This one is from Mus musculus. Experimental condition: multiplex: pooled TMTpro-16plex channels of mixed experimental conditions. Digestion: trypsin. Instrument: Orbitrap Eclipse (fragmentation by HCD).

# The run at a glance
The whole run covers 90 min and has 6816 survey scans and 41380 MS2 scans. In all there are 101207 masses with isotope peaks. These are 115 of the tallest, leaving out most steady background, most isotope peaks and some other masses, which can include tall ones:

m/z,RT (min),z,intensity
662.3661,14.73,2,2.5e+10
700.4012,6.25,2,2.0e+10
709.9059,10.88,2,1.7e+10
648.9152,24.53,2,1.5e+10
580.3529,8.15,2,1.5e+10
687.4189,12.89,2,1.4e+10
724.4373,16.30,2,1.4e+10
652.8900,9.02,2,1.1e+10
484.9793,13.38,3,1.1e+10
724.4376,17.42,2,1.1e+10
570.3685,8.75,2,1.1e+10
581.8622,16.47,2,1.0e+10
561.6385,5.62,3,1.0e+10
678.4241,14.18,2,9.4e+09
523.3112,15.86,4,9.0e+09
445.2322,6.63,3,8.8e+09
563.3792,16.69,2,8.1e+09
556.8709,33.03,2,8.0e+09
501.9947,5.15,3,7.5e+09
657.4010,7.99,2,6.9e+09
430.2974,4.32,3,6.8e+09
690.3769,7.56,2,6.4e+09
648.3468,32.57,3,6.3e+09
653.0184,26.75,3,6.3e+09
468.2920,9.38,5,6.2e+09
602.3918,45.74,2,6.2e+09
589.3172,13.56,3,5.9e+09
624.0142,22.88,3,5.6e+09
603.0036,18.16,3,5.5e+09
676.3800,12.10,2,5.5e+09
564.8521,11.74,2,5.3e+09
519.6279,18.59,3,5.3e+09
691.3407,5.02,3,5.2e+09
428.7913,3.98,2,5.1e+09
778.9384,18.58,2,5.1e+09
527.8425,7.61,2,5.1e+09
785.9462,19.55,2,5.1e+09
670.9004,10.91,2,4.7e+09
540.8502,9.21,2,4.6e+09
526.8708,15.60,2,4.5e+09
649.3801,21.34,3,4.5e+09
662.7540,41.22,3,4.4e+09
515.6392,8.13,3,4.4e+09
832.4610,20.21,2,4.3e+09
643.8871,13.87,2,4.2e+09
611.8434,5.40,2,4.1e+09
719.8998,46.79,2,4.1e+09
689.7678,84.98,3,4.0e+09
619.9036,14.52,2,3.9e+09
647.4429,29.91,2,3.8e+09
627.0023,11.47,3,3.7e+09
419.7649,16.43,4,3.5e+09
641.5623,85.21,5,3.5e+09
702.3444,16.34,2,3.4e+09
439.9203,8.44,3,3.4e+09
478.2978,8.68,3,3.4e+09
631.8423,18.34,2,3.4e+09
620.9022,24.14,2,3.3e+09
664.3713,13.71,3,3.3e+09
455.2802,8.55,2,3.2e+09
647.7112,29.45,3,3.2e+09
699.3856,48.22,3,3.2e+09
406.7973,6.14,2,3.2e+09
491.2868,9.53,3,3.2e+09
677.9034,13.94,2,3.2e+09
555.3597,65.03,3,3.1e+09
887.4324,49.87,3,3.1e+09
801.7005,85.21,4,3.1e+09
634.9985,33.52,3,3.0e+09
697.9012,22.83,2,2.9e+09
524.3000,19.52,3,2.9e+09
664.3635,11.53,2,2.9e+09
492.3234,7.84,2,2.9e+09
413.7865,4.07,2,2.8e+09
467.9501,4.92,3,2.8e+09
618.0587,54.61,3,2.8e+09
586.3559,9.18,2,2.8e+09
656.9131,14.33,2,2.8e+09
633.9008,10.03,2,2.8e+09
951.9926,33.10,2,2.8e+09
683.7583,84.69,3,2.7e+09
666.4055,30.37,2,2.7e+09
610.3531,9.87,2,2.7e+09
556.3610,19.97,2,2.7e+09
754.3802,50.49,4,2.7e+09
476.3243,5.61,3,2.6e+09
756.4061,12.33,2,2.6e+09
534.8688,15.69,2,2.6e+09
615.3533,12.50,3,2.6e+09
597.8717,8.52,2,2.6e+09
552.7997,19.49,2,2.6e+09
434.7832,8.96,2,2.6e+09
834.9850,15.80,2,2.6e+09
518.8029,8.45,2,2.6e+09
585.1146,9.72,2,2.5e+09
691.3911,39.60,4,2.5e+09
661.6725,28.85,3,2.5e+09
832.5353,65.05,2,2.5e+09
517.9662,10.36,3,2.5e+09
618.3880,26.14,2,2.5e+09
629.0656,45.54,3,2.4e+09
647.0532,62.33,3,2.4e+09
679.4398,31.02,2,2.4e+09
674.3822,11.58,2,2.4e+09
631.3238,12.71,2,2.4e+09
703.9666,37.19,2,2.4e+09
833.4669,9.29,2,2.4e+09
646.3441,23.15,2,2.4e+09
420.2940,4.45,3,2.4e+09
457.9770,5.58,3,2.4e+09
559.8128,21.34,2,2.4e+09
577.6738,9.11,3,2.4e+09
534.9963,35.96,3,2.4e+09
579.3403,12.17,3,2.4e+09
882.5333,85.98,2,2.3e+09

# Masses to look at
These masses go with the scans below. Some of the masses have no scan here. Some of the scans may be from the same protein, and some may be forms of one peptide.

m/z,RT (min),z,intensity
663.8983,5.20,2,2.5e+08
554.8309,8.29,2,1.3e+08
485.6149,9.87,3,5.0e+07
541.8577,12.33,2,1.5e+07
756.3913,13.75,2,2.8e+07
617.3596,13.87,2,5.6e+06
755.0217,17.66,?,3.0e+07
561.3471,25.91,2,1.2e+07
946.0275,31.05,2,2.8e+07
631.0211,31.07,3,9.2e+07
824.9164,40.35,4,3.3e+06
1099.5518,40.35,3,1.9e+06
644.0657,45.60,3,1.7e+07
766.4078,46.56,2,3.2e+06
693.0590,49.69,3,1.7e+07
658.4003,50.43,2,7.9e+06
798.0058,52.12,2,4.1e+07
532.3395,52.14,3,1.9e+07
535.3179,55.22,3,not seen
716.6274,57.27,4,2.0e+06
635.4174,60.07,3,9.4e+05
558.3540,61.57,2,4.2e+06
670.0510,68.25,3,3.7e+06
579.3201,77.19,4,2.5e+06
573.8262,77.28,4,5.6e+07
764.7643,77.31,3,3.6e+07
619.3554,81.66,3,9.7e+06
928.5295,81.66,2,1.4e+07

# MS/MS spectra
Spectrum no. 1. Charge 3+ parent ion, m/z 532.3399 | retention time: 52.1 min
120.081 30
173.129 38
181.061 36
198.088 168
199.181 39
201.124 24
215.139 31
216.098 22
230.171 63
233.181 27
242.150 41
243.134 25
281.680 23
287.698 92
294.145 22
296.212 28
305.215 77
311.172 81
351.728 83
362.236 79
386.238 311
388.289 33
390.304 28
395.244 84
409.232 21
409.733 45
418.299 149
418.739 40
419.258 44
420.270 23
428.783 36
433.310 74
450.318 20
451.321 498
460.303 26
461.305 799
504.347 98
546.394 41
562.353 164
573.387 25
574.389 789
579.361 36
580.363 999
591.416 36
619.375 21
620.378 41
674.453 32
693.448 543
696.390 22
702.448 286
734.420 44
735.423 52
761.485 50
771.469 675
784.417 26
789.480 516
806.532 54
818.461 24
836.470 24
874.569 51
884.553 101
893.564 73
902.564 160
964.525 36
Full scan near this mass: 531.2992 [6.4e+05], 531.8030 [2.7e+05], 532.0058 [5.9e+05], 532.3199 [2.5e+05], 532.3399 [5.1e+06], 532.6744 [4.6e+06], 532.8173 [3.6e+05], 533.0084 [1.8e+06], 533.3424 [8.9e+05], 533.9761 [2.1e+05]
Ion assignments:
y1+ +K(tmtpro)	451.321
y2+ +E	580.363
y3+ +I	693.448
y4+ +L	806.532
y5+ +S	893.564
b1+ +(tmtpro)-G	362.236
b2+ +V	461.305
b3+ +L	574.389
b4+ +Q	702.448
b5+ +S	789.480
b6+ +L	902.564
y2-H2O+	562.353
y2-H2O++	281.680
b5-H2O+	771.469
b6-H2O+	884.553
a2+	433.310
a3+	546.394
a4+	674.453
a5+	761.485
a6+	874.569
int(SL-CO)	173.129
int(QS-H2O)	198.088
int(SL)	201.124
int(IE-CO)	215.139
int(QS)	216.098
int(LQ)	242.150
int(IE)	243.134
tag ion	305.215
Candidate: (tmtpro)-GVLQSLIEK(tmtpro)
Confidence: 99%
Could also be: -

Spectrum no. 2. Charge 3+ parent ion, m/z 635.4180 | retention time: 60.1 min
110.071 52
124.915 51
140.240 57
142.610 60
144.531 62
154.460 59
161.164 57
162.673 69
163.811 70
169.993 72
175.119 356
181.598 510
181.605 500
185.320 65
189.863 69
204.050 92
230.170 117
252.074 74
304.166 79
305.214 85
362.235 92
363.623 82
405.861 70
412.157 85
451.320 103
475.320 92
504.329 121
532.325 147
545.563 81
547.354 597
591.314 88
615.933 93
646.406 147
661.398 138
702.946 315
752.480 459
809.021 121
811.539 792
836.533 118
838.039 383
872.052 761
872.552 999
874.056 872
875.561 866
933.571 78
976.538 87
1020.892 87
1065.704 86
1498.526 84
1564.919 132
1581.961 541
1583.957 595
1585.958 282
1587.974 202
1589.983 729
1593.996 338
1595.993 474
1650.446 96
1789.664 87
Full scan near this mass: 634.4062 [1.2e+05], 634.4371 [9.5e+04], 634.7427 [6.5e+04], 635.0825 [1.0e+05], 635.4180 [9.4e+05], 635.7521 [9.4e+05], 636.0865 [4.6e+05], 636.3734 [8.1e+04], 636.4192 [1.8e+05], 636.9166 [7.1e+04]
Ion assignments:
y1+ +R	175.119
y7+	811.539
b1+ +(tmtpro)-G	362.235
b2+ +I	475.320
b3+ +W	661.398
b4++ +K(tmtpro)	547.354
b6++ +PT	646.406
b7++ +L	702.946
b8++ +V	752.480
b9++ +I	809.021
tag ion	305.214
Candidate: (tmtpro)-GIWK(tmtpro)PTLVILR
Confidence: 99%
Could also be: -

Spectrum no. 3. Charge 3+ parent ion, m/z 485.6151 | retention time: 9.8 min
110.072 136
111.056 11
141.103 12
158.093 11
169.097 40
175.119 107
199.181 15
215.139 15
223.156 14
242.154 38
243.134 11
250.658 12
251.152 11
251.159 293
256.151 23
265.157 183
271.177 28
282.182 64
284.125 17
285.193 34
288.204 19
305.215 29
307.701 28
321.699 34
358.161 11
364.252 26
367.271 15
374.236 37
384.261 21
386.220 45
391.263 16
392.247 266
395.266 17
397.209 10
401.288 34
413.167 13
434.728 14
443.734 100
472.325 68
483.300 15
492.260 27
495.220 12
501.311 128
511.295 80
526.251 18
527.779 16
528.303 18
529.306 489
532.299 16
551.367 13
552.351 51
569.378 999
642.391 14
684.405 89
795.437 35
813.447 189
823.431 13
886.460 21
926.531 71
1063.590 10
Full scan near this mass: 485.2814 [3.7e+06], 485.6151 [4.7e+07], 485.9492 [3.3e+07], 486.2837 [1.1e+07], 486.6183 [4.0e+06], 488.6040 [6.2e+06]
Ion assignments:
y1+ +R	175.119
y2+ +I	288.204
y3+ +L	401.288
y4+ +A	472.325
y5+ +P	569.378
y5++	285.193
y6+ +D	684.405
y7+ +E	813.447
y8+ +I	926.531
y9+ +H	1063.590
y9++	532.299
b1+ +(tmtpro)-S	392.247
b2+ +H	529.306
b2++	265.157
b3+ +I	642.391
b3++	321.699
b4++ +E	386.220
b5+ +D	886.460
b5++	443.734
b6++ +P	492.260
b7++ +A	527.779
y1-NH3+	158.093
y2-NH3+	271.177
y3-NH3+	384.261
y5-NH3+	552.351
y7-H2O+	795.437
b2-H2O+	511.295
b2-H2O++	256.151
b5-H2O++	434.728
a1+	364.252
a2+	501.311
int(PA-CO)	141.103
int(PA)	169.097
int(IE-CO)	215.139
int(HI-CO)	223.156
int(IE)	243.134
int(HI)	251.152
int(PAL)	282.182
int(DPA)	284.125
int(IED)	358.161
int(PALI)	395.266
int(DPAL)	397.209
int(EDPA)	413.167
int(HIED)	495.220
imm H	110.072
tag ion	305.215
Candidate: (tmtpro)-SHIEDPALIR
Confidence: 99%
Could also be: -

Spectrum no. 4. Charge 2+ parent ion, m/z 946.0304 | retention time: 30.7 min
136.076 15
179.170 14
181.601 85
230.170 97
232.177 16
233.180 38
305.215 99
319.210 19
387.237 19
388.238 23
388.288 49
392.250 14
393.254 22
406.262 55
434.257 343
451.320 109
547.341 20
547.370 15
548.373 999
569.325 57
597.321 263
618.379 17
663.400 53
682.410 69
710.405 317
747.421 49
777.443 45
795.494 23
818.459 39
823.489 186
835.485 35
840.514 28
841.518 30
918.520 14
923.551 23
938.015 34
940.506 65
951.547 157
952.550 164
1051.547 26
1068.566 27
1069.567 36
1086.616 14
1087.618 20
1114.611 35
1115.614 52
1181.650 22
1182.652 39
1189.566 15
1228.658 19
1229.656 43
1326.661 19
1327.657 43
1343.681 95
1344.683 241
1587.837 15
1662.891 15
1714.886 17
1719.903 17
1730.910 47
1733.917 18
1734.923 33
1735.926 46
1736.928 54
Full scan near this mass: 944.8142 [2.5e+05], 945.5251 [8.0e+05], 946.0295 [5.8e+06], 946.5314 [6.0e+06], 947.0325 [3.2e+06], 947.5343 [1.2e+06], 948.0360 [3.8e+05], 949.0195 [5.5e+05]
Ion assignments:
y1+ +K(tmtpro)	451.320
y2+ +P	548.373
y3+ +D	663.400
y4+ +N	777.443
y5+ +Y	940.506
y6+ +Q	1068.566
y7+ +L	1181.650
b1+ +(tmtpro)-E	434.257
b2+ +Y	597.321
b3+ +L	710.405
b4+ +L	823.489
b5+ +Q	951.547
b6+ +Y	1114.611
b7+ +N	1228.658
b8+ +D	1343.681
y6-NH3+	1051.547
b8-NH3+	1326.661
a1+	406.262
a2+	569.325
a3+	682.410
a4+	795.494
a5+	923.551
a6+	1086.616
imm Y	136.076
tag ion	305.215
b5+ isotope	952.550
y6+ isotope	1069.567
Candidate: (tmtpro)-EYLLQYNDPK(tmtpro)
Confidence: 99%
Could also be: -

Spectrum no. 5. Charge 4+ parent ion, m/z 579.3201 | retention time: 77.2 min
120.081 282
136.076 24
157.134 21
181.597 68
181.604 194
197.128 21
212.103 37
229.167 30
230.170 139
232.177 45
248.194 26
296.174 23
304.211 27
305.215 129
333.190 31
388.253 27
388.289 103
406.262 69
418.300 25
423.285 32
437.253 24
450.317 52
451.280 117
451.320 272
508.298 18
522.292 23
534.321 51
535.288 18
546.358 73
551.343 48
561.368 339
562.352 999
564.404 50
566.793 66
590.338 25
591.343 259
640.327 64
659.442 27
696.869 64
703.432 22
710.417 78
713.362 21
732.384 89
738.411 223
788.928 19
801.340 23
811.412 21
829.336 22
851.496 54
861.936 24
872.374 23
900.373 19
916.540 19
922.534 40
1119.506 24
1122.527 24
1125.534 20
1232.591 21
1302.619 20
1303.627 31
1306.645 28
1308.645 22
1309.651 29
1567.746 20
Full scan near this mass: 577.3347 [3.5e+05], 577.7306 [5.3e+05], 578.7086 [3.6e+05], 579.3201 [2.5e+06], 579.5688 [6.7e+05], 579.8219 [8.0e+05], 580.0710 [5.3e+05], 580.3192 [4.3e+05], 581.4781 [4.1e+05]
Ion assignments:
y1+ +K(tmtpro)	451.320
y2+ +I	564.404
y8++	566.793
y9++ +F	640.327
y10++ +L	696.869
y11++ +A	732.384
y12++ +L	788.928
b1+ +(tmtpro)-T	406.262
b2+ +Q	534.321
b3+ +G	591.343
b4+ +F	738.411
b5+ +L	851.496
b6+ +A	922.534
a4+	710.417
imm F	120.081
tag ion	305.215
Candidate: (tmtpro)-TQGFLALFSGDTGEIK(tmtpro) plus a sodium ion in place of a proton (+21.982 Da), site not determined
Confidence: 90%
Could also be: -

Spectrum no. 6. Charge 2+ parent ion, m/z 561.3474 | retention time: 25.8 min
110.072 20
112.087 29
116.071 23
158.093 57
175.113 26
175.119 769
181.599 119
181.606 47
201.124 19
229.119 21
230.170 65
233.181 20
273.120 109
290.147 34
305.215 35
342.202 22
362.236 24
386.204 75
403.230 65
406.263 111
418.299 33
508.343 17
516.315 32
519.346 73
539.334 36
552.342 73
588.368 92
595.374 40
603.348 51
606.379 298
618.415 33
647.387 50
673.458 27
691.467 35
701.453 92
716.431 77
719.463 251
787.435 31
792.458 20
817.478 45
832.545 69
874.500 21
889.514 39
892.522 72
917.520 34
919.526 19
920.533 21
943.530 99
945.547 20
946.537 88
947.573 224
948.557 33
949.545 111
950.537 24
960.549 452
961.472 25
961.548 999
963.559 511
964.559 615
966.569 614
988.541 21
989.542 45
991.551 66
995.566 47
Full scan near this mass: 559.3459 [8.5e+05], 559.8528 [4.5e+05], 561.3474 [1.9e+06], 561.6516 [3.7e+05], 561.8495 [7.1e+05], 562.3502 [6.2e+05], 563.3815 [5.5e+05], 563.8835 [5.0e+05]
Ion assignments:
y1+ +R	175.119
y2+ +D	290.147
y3+ +L	403.230
y4+ +I	516.315
y5+ +S	603.348
y6+ +L	716.431
b1+ +(tmtpro)-T	406.263
b2+ +L	519.346
b3+ +S	606.379
b4+ +I	719.463
b5+ +L	832.545
b6+ +D	947.573
y1-NH3+	158.093
y2-NH3+	273.120
y3-NH3+	386.204
b3-H2O+	588.368
b4-H2O+	701.453
a4+	691.467
precursor-H2O++	552.342
int(ILD)	342.202
imm R-NH3	112.087
tag ion	305.215
Candidate: (tmtpro)-TLSILDR
Confidence: 99%
Could also be: -

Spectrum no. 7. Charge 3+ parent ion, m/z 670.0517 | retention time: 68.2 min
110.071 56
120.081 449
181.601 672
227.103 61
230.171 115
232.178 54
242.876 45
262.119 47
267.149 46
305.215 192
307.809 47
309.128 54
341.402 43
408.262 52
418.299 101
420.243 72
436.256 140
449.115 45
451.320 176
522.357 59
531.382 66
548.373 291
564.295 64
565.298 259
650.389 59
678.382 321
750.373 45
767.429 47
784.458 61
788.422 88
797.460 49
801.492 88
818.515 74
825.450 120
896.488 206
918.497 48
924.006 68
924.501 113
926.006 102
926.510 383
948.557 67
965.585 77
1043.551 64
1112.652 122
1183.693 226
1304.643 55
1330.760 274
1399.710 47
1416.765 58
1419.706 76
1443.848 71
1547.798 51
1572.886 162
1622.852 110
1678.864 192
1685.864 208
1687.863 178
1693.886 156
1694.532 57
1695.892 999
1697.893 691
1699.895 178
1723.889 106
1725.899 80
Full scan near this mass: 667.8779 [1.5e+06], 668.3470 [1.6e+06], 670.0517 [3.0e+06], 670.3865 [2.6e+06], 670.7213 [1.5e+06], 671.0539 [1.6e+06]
Ion assignments:
y1+ +K(tmtpro)	451.320
y2+ +P	548.373
y4+ +NR	818.515
y5+ +F	965.585
y6+ +F	1112.652
y7+ +A	1183.693
y8+ +F	1330.760
y9+ +I	1443.848
y10+ +E	1572.886
b1+ +(tmtpro)-M	436.256
b2+ +E	565.298
b3+ +I	678.382
b4+ +F	825.450
b5+ +A	896.488
b6+ +F	1043.551
y4-NH3+	801.492
y5-NH3+	948.557
a1+	408.262
a3+	650.389
a4+	797.460
imm F	120.081
tag ion	305.215
Candidate: (tmtpro)-MEIFAFFNRPK(tmtpro)
Confidence: 99%
Could also be: -

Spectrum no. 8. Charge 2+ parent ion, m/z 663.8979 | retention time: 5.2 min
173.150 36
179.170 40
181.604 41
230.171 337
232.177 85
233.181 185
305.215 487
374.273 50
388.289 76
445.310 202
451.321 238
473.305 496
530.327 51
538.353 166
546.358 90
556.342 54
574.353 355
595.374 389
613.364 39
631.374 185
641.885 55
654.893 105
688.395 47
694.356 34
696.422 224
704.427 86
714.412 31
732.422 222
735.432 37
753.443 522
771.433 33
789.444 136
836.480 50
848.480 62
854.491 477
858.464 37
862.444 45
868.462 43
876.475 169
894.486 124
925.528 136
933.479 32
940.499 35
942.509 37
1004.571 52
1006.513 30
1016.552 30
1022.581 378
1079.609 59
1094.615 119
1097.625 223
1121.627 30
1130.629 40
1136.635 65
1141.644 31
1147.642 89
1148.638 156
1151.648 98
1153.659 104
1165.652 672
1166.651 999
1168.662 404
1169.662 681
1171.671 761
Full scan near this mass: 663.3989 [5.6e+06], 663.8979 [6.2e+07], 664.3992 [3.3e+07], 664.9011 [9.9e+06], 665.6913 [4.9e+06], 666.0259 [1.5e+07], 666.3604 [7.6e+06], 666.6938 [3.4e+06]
Ion assignments:
y1+ +K(tmtpro)	451.321
y2+ +S	538.353
y3+ +G	595.374
y4+ +T	696.422
y5+ +G	753.443
y6+ +T	854.491
y7+ +A	925.528
b2+ +(tmtpro)-PA	473.305
b3+ +T	574.353
b4+ +G	631.374
b5+ +T	732.422
b6+ +G	789.444
b7+ +S	876.475
y5-H2O+	735.432
y6-H2O+	836.480
b3-H2O+	556.342
b4-H2O+	613.364
b5-H2O+	714.412
b6-H2O+	771.433
b7-H2O+	858.464
a1+	374.273
a2+	445.310
a3+	546.358
a5+	704.427
a7+	848.480
precursor-H2O++	654.893
tag ion	305.215
Candidate: (tmtpro)-PATGTGSK(tmtpro)
Confidence: 99%
Could also be: -

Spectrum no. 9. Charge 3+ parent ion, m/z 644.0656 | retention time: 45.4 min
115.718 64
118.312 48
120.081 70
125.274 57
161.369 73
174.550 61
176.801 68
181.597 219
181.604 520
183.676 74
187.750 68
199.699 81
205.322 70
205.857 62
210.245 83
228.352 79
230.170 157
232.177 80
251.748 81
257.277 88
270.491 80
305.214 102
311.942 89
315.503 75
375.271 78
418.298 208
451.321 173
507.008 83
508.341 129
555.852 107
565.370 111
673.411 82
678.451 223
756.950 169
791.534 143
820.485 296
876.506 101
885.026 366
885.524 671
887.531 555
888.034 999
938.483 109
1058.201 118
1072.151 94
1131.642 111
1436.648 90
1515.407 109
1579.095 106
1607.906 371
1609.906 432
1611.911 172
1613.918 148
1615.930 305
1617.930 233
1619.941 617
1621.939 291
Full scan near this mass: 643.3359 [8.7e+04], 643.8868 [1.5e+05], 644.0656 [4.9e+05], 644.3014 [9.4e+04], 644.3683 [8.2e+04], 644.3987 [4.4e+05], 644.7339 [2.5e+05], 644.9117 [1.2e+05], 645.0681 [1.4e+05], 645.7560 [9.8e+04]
Ion assignments:
y1+ +K(tmtpro)	451.321
y2+ +G	508.341
y5+ +PNT	820.485
y10++	756.950
b1+ +(tmtpro)-L	418.298
b2+ +F	565.370
b3+ +L	678.451
b4+ +I	791.534
b6++ +YR	555.852
imm F	120.081
tag ion	305.214
Candidate: (tmtpro)-LFLIYRPNTGK(tmtpro)
Confidence: 99%
Could also be: -

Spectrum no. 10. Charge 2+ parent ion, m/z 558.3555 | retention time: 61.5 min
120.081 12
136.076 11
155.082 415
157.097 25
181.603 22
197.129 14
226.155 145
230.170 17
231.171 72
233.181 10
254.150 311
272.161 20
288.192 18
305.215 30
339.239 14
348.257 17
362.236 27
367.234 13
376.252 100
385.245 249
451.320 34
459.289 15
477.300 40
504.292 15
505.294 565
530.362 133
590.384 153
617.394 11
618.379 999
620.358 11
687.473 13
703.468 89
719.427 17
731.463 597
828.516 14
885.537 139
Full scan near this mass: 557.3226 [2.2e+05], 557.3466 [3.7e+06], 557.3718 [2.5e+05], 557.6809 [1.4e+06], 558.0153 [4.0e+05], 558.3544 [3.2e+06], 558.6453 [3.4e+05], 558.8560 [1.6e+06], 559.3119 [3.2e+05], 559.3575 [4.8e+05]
Ion assignments:
y2+ +VL	231.171
y3+ +G	288.192
y4+ +P	385.245
b1+ +(tmtpro)-A	376.252
b2+ +E	505.294
b3+ +I	618.379
b4+ +I	731.463
b5+ +P	828.516
b6+ +G	885.537
y4-H2O+	367.234
a1+	348.257
a2+	477.300
a3+	590.384
a4+	703.468
int(PG)	155.082
int(GV)	157.097
int(PGV)	254.150
tag ion	305.215
Candidate: (tmtpro)-AEIIPGVL
Confidence: 99%
Could also be: -

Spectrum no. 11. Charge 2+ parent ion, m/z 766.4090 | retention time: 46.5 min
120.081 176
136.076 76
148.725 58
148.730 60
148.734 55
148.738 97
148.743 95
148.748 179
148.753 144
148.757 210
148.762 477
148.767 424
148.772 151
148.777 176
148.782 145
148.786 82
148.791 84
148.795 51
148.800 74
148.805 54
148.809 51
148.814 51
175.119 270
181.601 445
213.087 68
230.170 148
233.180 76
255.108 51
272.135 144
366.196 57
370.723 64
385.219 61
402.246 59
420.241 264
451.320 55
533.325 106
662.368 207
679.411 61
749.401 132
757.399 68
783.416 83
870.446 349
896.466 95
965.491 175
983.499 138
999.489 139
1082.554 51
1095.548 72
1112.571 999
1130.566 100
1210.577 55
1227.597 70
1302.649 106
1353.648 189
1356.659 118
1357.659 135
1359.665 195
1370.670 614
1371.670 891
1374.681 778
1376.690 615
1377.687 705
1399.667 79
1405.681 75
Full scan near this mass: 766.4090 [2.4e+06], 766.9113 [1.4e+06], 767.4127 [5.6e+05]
Ion assignments:
y1+ +R	175.119
y3+ +LN	402.246
y6+ +FSF	783.416
y7+ +S	870.446
y8+ +E	999.489
y9+ +I	1112.571
b1+ +(tmtpro)-D	420.241
b2+ +I	533.325
b3+ +E	662.368
b4+ +S	749.401
b5+ +F	896.466
b6+ +S	983.499
b7+ +F	1130.566
y2-NH3+	272.135
y3-NH3+	385.219
y9-NH3+	1095.548
b6-H2O+	965.491
precursor-H2O++	757.399
imm F	120.081
Candidate: (tmtpro)-DIESFSFLNR
Confidence: 99%
Could also be: -

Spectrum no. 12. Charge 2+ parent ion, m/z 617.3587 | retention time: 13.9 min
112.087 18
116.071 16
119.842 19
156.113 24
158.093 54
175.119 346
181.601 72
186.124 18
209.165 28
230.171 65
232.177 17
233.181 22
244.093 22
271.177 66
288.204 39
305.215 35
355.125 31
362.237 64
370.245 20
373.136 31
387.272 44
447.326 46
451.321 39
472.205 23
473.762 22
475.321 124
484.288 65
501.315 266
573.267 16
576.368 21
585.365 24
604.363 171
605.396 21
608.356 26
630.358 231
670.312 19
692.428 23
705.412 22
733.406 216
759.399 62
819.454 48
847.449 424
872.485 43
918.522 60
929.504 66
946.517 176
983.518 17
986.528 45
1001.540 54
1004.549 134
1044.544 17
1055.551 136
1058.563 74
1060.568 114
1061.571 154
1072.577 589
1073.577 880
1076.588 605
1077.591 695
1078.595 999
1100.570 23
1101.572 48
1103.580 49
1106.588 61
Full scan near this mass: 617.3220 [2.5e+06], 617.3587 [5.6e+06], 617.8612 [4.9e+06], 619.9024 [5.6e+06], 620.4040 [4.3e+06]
Ion assignments:
y1+ +R	175.119
y2+ +L	288.204
y3+ +V	387.272
y4+ +N	501.315
y5+ +E	630.358
y6+ +E	759.399
y7+ +I	872.485
b1+ +(tmtpro)-G	362.237
b2+ +I	475.321
b3+ +E	604.363
b4+ +E	733.406
b5+ +N	847.449
b6+ +V	946.517
y1-NH3+	158.093
y2-NH3+	271.177
y3-NH3+	370.245
y4-NH3+	484.288
a2+	447.326
a3+	576.368
a4+	705.412
a5+	819.454
a6+	918.522
precursor-H2O++	608.356
int(EEN-H2O)	355.125
int(EEN)	373.136
int(EENV)	472.205
imm R-NH3	112.087
tag ion	305.215
Candidate: (tmtpro)-GIEENVLR
Confidence: 99%
Could also be: -

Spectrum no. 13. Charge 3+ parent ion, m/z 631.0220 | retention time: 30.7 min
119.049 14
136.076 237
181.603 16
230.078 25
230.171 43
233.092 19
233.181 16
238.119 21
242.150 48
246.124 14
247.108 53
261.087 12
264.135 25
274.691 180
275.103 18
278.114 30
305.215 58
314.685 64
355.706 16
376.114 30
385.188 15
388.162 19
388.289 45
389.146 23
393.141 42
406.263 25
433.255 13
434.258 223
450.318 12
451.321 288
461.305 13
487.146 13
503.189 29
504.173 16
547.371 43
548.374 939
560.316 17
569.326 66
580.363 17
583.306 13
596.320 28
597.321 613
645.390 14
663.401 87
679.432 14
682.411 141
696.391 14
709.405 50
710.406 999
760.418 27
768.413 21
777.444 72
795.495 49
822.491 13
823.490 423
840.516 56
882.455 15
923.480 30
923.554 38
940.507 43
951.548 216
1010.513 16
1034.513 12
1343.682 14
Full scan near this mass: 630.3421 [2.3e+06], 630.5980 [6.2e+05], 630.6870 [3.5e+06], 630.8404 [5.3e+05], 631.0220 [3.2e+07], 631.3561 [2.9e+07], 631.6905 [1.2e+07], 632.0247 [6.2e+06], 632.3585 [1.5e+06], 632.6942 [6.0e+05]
The same neutral mass as scan 4, at another charge and at about the same time. The peaks in common include that scan's b4+, b5+, b8+, y1+, y2+, y3+, y4+ and y5+.
Ion assignments:
y1+ +K(tmtpro)	451.321
y2+ +P	548.374
y2++	274.691
y3+ +D	663.401
y4+ +N	777.444
y5+ +Y	940.507
b1+ +(tmtpro)-E	434.258
b2+ +Y	597.321
b3+ +L	710.406
b4+ +L	823.490
b5+ +Q	951.548
b8+ +YND	1343.682
y3-H2O+	645.390
y4-NH3+	760.418
y5-NH3+	923.480
a1+	406.263
a2+	569.326
a3+	682.411
a4+	795.495
a5+	923.554
int(ND)	230.078
int(LQ)	242.150
int(YN)	278.114
int(YND)	393.141
imm Y	136.076
tag ion	305.215
Candidate: (tmtpro)-EYLLQYNDPK(tmtpro)
Confidence: 99%
Could also be: -

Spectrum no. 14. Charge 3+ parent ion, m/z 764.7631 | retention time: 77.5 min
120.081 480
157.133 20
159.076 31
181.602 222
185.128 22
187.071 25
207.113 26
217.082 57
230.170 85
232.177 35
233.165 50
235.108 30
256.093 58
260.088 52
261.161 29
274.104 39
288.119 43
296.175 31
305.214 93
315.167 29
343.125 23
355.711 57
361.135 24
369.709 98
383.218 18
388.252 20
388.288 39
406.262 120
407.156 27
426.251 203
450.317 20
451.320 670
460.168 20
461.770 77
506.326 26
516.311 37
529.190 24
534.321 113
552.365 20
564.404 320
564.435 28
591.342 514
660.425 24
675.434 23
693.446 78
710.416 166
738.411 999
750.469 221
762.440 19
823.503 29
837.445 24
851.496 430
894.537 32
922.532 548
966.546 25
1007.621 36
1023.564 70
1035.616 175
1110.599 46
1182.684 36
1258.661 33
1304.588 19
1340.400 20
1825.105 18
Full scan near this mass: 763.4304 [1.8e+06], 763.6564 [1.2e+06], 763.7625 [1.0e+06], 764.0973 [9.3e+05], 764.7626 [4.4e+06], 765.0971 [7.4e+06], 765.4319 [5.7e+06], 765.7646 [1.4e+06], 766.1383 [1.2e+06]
Relative to scan 5, this peptide measures about 21.98 Da lighter. Shared peaks include scan 5's b1+, b2+, b3+, b4+, b5+, b6+, y1+ and y2+.
Ion assignments:
y1+ +K(tmtpro)	451.320
y2+ +I	564.404
y3+ +E	693.446
y4+ +G	750.469
y6+ +DT	966.546
y7+ +G	1023.564
y8+ +S	1110.599
b1+ +(tmtpro)-T	406.262
b2+ +Q	534.321
b3+ +G	591.342
b4+ +F	738.411
b5+ +L	851.496
b6+ +A	922.532
b7+ +L	1035.616
b8+ +F	1182.684
y3-H2O+	675.434
b2-H2O+	516.311
a2+	506.326
a4+	710.416
a5+	823.503
a6+	894.537
a7+	1007.621
int(LA-CO)	157.133
int(TG)	159.076
int(LA)	185.128
int(GE)	187.071
int(FS-CO)	207.113
int(DT)	217.082
int(FL-CO)	233.165
int(FS)	235.108
int(GDT-H2O)	256.093
int(SGD)	260.088
int(FL)	261.161
int(GDT)	274.104
int(TGE)	288.119
int(SGDT)	361.135
int(FSGD)	407.156
imm F	120.081
tag ion	305.214
Candidate: (tmtpro)-TQGFLALFSGDTGEIK(tmtpro)
Confidence: 99%
Could also be: -

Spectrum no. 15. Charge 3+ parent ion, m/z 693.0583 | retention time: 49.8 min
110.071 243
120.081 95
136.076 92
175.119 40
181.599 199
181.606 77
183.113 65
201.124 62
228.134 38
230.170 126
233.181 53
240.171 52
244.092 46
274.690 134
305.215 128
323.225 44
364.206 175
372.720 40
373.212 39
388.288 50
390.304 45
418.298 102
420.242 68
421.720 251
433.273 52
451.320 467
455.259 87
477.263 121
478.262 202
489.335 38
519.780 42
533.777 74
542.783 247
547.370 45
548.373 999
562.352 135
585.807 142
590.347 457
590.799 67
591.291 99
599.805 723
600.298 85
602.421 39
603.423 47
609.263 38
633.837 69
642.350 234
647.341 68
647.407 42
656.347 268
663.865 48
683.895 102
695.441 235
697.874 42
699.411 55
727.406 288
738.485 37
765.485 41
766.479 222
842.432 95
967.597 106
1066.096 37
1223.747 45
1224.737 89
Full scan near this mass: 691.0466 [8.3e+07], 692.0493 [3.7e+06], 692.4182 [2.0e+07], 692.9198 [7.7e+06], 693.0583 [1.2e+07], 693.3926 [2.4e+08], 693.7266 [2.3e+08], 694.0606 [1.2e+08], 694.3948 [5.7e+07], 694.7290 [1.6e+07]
Ion assignments:
y1+ +K(tmtpro)	451.320
y2+ +P	548.373
y2++	274.690
y3+ +F	695.441
y4+ +A	766.479
b1+ +(tmtpro)-D	420.242
b2+ +G	477.263
b3+ +I	590.347
b4+ +H	727.406
b4++	364.206
b5+ +N(deam)	842.432
b5++	421.720
b6++ +L	478.262
b7++ +E	542.783
b8++ +N	599.805
b9++ +I	656.347
b7-H2O++	533.777
b8-H2O++	590.799
b8-NH3++	591.291
b9-H2O++	647.341
a3+	562.352
a4+	699.411
int(NI)	228.134
int(EN)	244.092
imm H	110.071
imm F	120.081
tag ion	305.215
Candidate: (tmtpro)-DGIHN(deam)LENIAFPK(tmtpro)
Confidence: 99%
Could also be: -

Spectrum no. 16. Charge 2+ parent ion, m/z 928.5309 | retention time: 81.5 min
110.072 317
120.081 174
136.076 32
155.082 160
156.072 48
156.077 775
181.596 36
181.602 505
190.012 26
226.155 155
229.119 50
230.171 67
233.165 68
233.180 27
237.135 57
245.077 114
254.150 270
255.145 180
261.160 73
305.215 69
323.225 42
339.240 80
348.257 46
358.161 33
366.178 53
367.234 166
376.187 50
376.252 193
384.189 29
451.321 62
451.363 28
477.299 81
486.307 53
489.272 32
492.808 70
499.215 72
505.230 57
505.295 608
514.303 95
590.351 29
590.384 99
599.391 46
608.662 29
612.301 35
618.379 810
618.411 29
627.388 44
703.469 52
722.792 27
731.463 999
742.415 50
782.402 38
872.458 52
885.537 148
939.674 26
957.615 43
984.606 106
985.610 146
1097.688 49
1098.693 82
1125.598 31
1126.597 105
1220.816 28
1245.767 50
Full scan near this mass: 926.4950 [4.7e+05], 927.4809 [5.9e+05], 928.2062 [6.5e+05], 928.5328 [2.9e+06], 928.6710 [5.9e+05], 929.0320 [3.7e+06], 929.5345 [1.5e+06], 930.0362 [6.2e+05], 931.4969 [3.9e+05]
Compared with scan 10, this peptide measures about 740.35 Da heavier. Shared peaks include scan 10's b1+, b2+, b3+, b4+ and b6+. Shifted by that mass: that scan's y4+ to 1125.598 (y10+ here).
Ion assignments:
y1+ +H	156.077
y2+ +V	255.145
y3+ +E	384.189
y4+ +D	499.215
y5+ +I	612.301
y7+ +LF	872.458
y10+ +PGV	1125.598
b1+ +(tmtpro)-A	376.252
b2+ +E	505.295
b3+ +I	618.379
b4+ +I	731.463
b6+ +PG	885.537
b7+ +V	984.606
b8+ +L	1097.688
y2-H2O+	237.135
y3-H2O+	366.178
a1+	348.257
a2+	477.299
a3+	590.384
a4+	703.469
int(PG)	155.082
int(ID)	229.119
int(LF-CO)	233.165
int(DE)	245.077
int(PGV)	254.150
int(LF)	261.160
int(IDE)	358.161
int(IPGV)	367.234
int(FID)	376.187
int(LFID)	489.272
int(FIDE)	505.230
int(PGVLF)	514.303
int(PGVLFI)	627.388
imm H	110.072
imm F	120.081
tag ion	305.215
Candidate: (tmtpro)-AEIIPGVLFIDEVH
Confidence: 99%
Could also be: -

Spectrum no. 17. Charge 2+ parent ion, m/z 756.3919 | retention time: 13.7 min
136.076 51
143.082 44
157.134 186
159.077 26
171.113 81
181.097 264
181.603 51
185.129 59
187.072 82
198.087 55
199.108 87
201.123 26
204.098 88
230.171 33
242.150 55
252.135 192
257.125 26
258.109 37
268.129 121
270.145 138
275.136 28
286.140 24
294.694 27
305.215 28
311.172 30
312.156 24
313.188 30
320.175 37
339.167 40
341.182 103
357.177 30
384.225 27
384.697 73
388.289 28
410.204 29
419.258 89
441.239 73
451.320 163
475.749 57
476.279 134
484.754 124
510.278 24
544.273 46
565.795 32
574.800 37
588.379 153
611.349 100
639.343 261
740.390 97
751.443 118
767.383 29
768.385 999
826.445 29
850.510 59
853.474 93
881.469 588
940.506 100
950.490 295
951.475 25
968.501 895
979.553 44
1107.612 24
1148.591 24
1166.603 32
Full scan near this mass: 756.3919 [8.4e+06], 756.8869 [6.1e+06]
Ion assignments:
y2+ +AN	204.098
y3+ +A	275.136
y6+ +PTA	544.273
b1+ +(tmtpro)-N	419.258
b2+ +G	476.279
b3+ +Y	639.343
b4+ +E	768.385
b5+ +L	881.469
b6+ +S	968.501
b8+ +PT	1166.603
y2-NH3+	187.072
y3-H2O+	257.125
y3-NH3+	258.109
b6-H2O+	950.490
b6-NH3+	951.475
b8-H2O+	1148.591
a3+	611.349
a4+	740.390
a5+	853.474
a6+	940.506
int(AA)	143.082
int(PT-CO)	171.113
int(PT-H2O)	181.097
int(PT)	199.108
int(LS)	201.123
int(PTA-H2O)	252.135
int(SPT-H2O)	268.129
int(PTA)	270.145
int(SPT)	286.140
int(PTAA)	341.182
int(SPTA)	357.177
imm Y	136.076
tag ion	305.215
Candidate: (tmtpro)-NGYELSPTAAAN
Confidence: 90%
Could also be: -

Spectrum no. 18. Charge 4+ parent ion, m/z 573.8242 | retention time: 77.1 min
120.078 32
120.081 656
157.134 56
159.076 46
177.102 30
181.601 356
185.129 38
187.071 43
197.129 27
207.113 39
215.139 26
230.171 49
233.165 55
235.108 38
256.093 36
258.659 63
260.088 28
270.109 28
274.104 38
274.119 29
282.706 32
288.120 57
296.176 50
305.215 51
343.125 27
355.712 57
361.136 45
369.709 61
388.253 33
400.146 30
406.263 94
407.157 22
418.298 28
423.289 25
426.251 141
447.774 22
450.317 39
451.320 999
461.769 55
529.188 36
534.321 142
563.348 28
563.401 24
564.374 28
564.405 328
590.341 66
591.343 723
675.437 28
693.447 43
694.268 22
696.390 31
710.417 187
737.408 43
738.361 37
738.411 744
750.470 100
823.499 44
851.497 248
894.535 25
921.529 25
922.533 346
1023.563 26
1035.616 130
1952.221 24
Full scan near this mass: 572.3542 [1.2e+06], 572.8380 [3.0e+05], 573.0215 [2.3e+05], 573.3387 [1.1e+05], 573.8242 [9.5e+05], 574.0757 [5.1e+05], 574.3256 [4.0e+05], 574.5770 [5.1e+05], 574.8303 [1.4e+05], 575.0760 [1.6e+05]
Same neutral mass as scan 14, at another charge and at about the same time. Recurring here: scan 14's b5+, b6+, b7+, y1+, y2+, y3+, y4+ and y7+.
Ion assignments:
y1+ +K(tmtpro)	451.320
y2+ +I	564.405
y2++	282.706
y3+ +E	693.447
y4+ +G	750.470
y7+ +GDT	1023.563
b1+ +(tmtpro)-T	406.263
b2+ +Q	534.321
b3+ +G	591.343
b4+ +F	738.411
b5+ +L	851.497
b6+ +A	922.533
b7+ +L	1035.616
y3-H2O+	675.437
a3+	563.348
a4+	710.417
a5+	823.499
a6+	894.535
int(LA-CO)	157.134
int(TG)	159.076
int(LA)	185.129
int(GE)	187.071
int(FS-CO)	207.113
int(FS)	235.108
int(GDT-H2O)	256.093
int(SGD)	260.088
int(TGE-H2O)	270.109
int(GDT)	274.104
int(TGE)	288.120
int(SGDT)	361.136
int(FSGD)	407.157
imm F	120.081
tag ion	305.215
Candidate: (tmtpro)-TQGFLALFSGDTGEIK(tmtpro)
Confidence: 99%
Could also be: -

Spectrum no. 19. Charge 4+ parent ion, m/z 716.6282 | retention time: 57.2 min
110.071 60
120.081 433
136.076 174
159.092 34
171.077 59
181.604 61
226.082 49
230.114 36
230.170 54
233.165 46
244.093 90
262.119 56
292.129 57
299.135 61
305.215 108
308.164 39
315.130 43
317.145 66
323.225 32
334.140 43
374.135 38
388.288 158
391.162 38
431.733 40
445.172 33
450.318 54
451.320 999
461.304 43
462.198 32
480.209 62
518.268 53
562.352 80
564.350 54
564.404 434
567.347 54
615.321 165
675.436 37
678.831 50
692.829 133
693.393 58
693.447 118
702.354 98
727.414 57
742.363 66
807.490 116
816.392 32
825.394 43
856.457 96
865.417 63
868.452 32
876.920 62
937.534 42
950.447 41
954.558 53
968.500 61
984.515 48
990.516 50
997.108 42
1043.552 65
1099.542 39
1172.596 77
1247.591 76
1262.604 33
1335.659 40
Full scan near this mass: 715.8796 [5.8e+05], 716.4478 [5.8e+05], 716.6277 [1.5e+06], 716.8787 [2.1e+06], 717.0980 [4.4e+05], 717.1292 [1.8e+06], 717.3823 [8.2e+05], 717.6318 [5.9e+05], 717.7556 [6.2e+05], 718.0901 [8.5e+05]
Ion assignments:
y1+ +K(tmtpro)	451.320
y2+ +L	564.404
y3+ +E	693.447
y4+ +N	807.490
y5+ +F	954.558
b3+ +STQ	317.145
b4+ +Y	480.209
b6+ +MK(tmtpro)	1043.552
b7+ +E	1172.596
b8+ +Y	1335.659
b11++ +QDA	825.394
y3-H2O+	675.436
y5-NH3+	937.534
b2-H2O+	171.077
b3-H2O+	299.135
b4-H2O+	462.198
b11-H2O++	816.392
int(TQ)	230.114
int(QD)	244.093
int(FN)	262.119
int(QY)	292.129
int(QDA)	315.130
int(DAF)	334.140
int(FNE)	391.162
int(K(tmtpro)E)	562.352
int(MK(tmtpro))	564.350
int(MK(tmtpro)E)	693.393
int(YMK(tmtpro))	727.414
int(YMK(tmtpro)E)	856.457
imm F	120.081
imm Y	136.076
tag ion	305.215
Candidate: STQYMK(tmtpro)EYQDAFLFNELK(tmtpro)
Confidence: 99%
Could also be: -

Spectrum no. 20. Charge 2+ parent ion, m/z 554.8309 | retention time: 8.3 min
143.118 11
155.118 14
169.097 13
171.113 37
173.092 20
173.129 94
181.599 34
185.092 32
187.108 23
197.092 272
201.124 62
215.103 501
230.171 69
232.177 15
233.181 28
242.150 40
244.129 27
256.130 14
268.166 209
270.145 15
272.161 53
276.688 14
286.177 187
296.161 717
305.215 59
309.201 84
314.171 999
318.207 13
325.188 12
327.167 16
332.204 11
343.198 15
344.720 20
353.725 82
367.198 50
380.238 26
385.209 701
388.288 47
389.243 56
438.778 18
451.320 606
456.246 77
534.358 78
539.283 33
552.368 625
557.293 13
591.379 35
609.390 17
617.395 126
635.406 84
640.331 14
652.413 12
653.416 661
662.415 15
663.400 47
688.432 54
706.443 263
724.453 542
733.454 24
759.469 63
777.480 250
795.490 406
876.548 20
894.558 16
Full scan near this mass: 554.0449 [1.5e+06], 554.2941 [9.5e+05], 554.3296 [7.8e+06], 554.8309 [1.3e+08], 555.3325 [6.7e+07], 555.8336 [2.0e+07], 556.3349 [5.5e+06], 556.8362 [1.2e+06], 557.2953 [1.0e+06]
Ion assignments:
y1+ +K(tmtpro)	451.320
y2+ +T	552.368
y3+ +T	653.416
y4+ +A	724.453
y5+ +A	795.490
y6+ +V	894.558
b2+ +(ac)-AT	215.103
b3+ +V	314.171
b4+ +A	385.209
b5+ +A	456.246
b6+ +T	557.293
y2-H2O+	534.358
y3-H2O+	635.406
y4-H2O+	706.443
y4-H2O++	353.725
y5-H2O+	777.480
y5-H2O++	389.243
y6-H2O+	876.548
y6-H2O++	438.778
b2-H2O+	197.092
b3-H2O+	296.161
b4-H2O+	367.198
b6-H2O+	539.283
b7-H2O+	640.331
a2+	187.108
a3+	286.177
int(VA-CO)	143.118
int(VA)	171.113
int(AT)	173.092
int(TV-CO)	173.129
int(TV)	201.124
int(VAA)	242.150
int(AAT)	244.129
int(TVA)	272.161
int(TVAA)	343.198
tag ion	305.215
Candidate: (ac)-ATVAATTK(tmtpro)
Confidence: 99%
Could also be: -

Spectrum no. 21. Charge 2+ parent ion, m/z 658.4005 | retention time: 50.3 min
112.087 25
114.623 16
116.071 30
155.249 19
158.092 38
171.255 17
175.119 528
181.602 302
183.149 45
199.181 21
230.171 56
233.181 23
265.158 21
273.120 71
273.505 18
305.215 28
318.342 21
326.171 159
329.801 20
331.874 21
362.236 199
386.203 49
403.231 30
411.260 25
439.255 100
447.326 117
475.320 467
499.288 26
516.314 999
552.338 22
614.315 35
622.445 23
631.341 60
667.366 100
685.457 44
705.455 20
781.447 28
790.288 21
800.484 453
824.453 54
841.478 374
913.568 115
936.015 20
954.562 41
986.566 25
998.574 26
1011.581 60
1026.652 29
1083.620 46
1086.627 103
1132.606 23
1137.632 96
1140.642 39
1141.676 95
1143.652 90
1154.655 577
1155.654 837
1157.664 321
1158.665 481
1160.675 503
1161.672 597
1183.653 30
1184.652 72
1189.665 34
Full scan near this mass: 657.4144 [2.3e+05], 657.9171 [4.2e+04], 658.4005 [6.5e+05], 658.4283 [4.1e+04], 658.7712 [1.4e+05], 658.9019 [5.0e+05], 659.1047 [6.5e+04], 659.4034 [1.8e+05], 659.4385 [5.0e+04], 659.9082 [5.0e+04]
Ion assignments:
y1+ +R	175.119
y3+ +LD	403.231
y4+ +L	516.314
y5+ +D	631.341
y7+ +PI	841.478
y8+ +I	954.562
b1+ +(tmtpro)-G	362.236
b2+ +I	475.320
b4+ +PI	685.457
b5+ +D	800.484
b6+ +L	913.568
b7+ +L	1026.652
b8+ +D	1141.676
y1-NH3+	158.092
y2-NH3+	273.120
y3-NH3+	386.203
y4-NH3+	499.288
y5-NH3+	614.315
y7-NH3+	824.453
a2+	447.326
int(PID)	326.171
int(IPID)	439.255
int(PIDLL)	552.338
int(PIDLLD)	667.366
imm R-NH3	112.087
tag ion	305.215
Candidate: (tmtpro)-GIPIDLLDR
Confidence: 70%
Could also be: (tmtpro)-GIPLDLLDR (confidence 30%)
The sequence fits with Ile and with Leu.

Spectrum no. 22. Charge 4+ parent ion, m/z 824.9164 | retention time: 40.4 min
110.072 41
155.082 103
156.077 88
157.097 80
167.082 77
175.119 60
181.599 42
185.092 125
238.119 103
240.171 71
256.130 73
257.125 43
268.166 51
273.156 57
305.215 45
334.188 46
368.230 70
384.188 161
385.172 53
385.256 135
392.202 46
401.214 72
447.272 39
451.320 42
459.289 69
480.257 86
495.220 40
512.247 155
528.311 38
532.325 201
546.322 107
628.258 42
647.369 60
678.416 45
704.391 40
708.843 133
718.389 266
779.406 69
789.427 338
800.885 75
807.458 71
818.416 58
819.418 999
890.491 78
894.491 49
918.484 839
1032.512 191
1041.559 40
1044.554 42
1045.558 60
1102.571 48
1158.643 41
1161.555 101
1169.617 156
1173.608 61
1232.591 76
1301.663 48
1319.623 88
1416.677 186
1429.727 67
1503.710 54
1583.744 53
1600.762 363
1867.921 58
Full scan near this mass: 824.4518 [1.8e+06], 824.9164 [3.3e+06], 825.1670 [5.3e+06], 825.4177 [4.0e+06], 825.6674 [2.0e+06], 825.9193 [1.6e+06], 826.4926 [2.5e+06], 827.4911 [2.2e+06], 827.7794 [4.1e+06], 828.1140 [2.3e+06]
Ion assignments:
y1+ +R	175.119
y3+ +PL	385.256
y4+ +F	532.325
y6+ +GE	718.389
y7+ +A	789.427
y9+ +NE	1032.512
y10+ +E	1161.555
y11+ +A	1232.591
y12+ +S	1319.623
y13+ +P	1416.677
y13++	708.843
y14+ +S	1503.710
y15+ +P	1600.762
y15++	800.885
y18+ +PGI	1867.921
b2+ +(tmtpro)-PG	459.289
b3+ +S	546.322
b4+ +T	647.369
b5+ +G	704.391
b6+ +D	819.418
b7+ +V	918.484
b9+ +PS	1102.571
b10+ +A	1173.608
b11+ +Q	1301.663
b12+ +Q	1429.727
y3-NH3+	368.230
y15-NH3+	1583.744
b3-H2O+	528.311
a7+	890.491
int(PG)	155.082
int(PS-CO)	157.097
int(PS-H2O)	167.082
int(PS)	185.092
int(PSA-H2O)	238.119
int(PSA)	256.130
int(QQ)	257.125
int(PGI)	268.166
int(PSAQ)	384.188
int(PSAE)	385.172
int(PSAQQ)	512.247
int(PSAENE)	628.258
tag ion	305.215
Candidate: (tmtpro)-PGSTGDVPSAQQPGIPSPSAENEAGEFPLR
Confidence: 98%
Could also be: -

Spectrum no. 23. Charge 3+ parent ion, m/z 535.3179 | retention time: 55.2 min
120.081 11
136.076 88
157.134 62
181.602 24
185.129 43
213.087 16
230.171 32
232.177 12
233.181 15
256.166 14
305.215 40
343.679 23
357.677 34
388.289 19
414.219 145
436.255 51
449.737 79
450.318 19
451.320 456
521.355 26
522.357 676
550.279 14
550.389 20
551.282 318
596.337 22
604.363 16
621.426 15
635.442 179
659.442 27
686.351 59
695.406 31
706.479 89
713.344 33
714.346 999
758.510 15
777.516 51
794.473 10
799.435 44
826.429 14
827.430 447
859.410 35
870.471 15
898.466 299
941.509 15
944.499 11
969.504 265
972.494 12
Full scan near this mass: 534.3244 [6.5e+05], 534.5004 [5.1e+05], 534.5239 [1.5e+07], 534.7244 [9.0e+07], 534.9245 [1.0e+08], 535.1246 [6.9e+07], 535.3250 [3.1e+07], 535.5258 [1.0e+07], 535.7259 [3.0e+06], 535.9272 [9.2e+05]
Ion assignments:
y1+ +K(tmtpro)	451.320
y2+ +A	522.357
y3+ +L	635.442
y4+ +A	706.479
y5+ +A	777.516
b1+ +(tmtpro)-M	436.255
b2+ +D	551.282
b3+ +Y	714.346
b4+ +L	827.430
b5+ +A	898.466
b6+ +A	969.504
a3+	686.351
a4+	799.435
a5+	870.471
a6+	941.509
int(LA-CO)	157.134
int(LA)	185.129
int(LAA)	256.166
imm Y	136.076
tag ion	305.215
Candidate: (tmtpro)-MDYLAALAK(tmtpro)
Confidence: 99%
Could also be: -

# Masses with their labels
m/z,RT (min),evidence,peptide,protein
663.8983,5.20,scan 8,(tmtpro)-PATGTGSK(tmtpro),Ruvbl2
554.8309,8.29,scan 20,(ac)-ATVAATTK(tmtpro),Ruvbl2
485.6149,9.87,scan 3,(tmtpro)-SHIEDPALIR,Ndufb4
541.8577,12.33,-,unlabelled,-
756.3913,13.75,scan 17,(tmtpro)-NGYELSPTAAAN,Psmb2
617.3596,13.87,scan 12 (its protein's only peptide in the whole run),(tmtpro)-GIEENVLR,Nckap5l (rests on one peptide)
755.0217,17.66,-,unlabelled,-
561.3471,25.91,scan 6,(tmtpro)-TLSILDR,Psmb2
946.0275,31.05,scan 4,(tmtpro)-EYLLQYNDPK(tmtpro),Ndufb4
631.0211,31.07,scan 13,(tmtpro)-EYLLQYNDPK(tmtpro),Ndufb4
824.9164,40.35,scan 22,(tmtpro)-PGSTGDVPSAQQPGIPSPSAENEAGEFPLR,Rftn1
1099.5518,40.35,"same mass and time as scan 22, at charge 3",(tmtpro)-PGSTGDVPSAQQPGIPSPSAENEAGEFPLR,Rftn1
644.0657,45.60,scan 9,(tmtpro)-LFLIYRPNTGK(tmtpro),Sbno1
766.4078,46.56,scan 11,(tmtpro)-DIESFSFLNR,Ruvbl2
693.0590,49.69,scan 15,(tmtpro)-DGIHN(deam)LENIAFPK(tmtpro),Psmb2
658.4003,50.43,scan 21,(tmtpro)-GIPIDLLDR (I or L uncertain),Ruvbl2 (or a close relative)
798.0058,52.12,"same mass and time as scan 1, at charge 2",(tmtpro)-GVLQSLIEK(tmtpro),Sbno1
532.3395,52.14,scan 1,(tmtpro)-GVLQSLIEK(tmtpro),Sbno1
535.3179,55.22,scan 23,(tmtpro)-MDYLAALAK(tmtpro),Psmb2
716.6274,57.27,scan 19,STQYMK(tmtpro)EYQDAFLFNELK(tmtpro),Ruvbl2
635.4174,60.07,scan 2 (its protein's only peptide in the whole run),(tmtpro)-GIWK(tmtpro)PTLVILR,Arpc1a (rests on one peptide)
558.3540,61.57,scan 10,(tmtpro)-AEIIPGVL,Ruvbl2
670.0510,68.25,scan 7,(tmtpro)-MEIFAFFNRPK(tmtpro),Rftn1
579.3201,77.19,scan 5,"(tmtpro)-TQGFLALFSGDTGEIK(tmtpro) plus a sodium ion in place of a proton (+21.982 Da), site not determined",Ruvbl2
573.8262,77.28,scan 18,(tmtpro)-TQGFLALFSGDTGEIK(tmtpro),Ruvbl2
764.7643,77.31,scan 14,(tmtpro)-TQGFLALFSGDTGEIK(tmtpro),Ruvbl2
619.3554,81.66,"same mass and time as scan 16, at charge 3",(tmtpro)-AEIIPGVLFIDEVH,Ruvbl2
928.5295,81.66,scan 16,(tmtpro)-AEIIPGVLFIDEVH,Ruvbl2

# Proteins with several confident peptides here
- Scans 1 and 9: 2 peptides of Protein strawberry notch homolog 1 (Sbno1, Q689Z5). These scans cover residues 657-665 and 1227-1237 of its 1390 residues.
- Scans 3, 4 and 13: 2 peptides of NADH dehydrogenase [ubiquinone] 1 beta subcomplex subunit 4 (Ndufb4, Q9CQC7). These scans cover residues 46-55 and 58-67 of its 129 residues.
- Scans 5, 8, 10, 11, 14, 16, 18, 19, 20 and 21: 8 peptides of RuvB-like 2 (Ruvbl2, Q9WTM5). These scans cover residues 2-9, 150-157, 254-269, 289-302, 305-314, 345-353 and 439-456 of its 463 residues. 1 of the peptides could also come from a close relative.
- Scans 6, 15, 17 and 23: 4 peptides of Proteasome subunit beta type-2 (Psmb2, Q9R1P3). These scans cover residues 71-82, 118-126, 139-145 and 186-198 of its 201 residues.
- Scans 7 and 22: 2 peptides of Raftlin (Rftn1, Q6A0D4). These scans cover residues 225-254 and 279-289 of its 554 residues.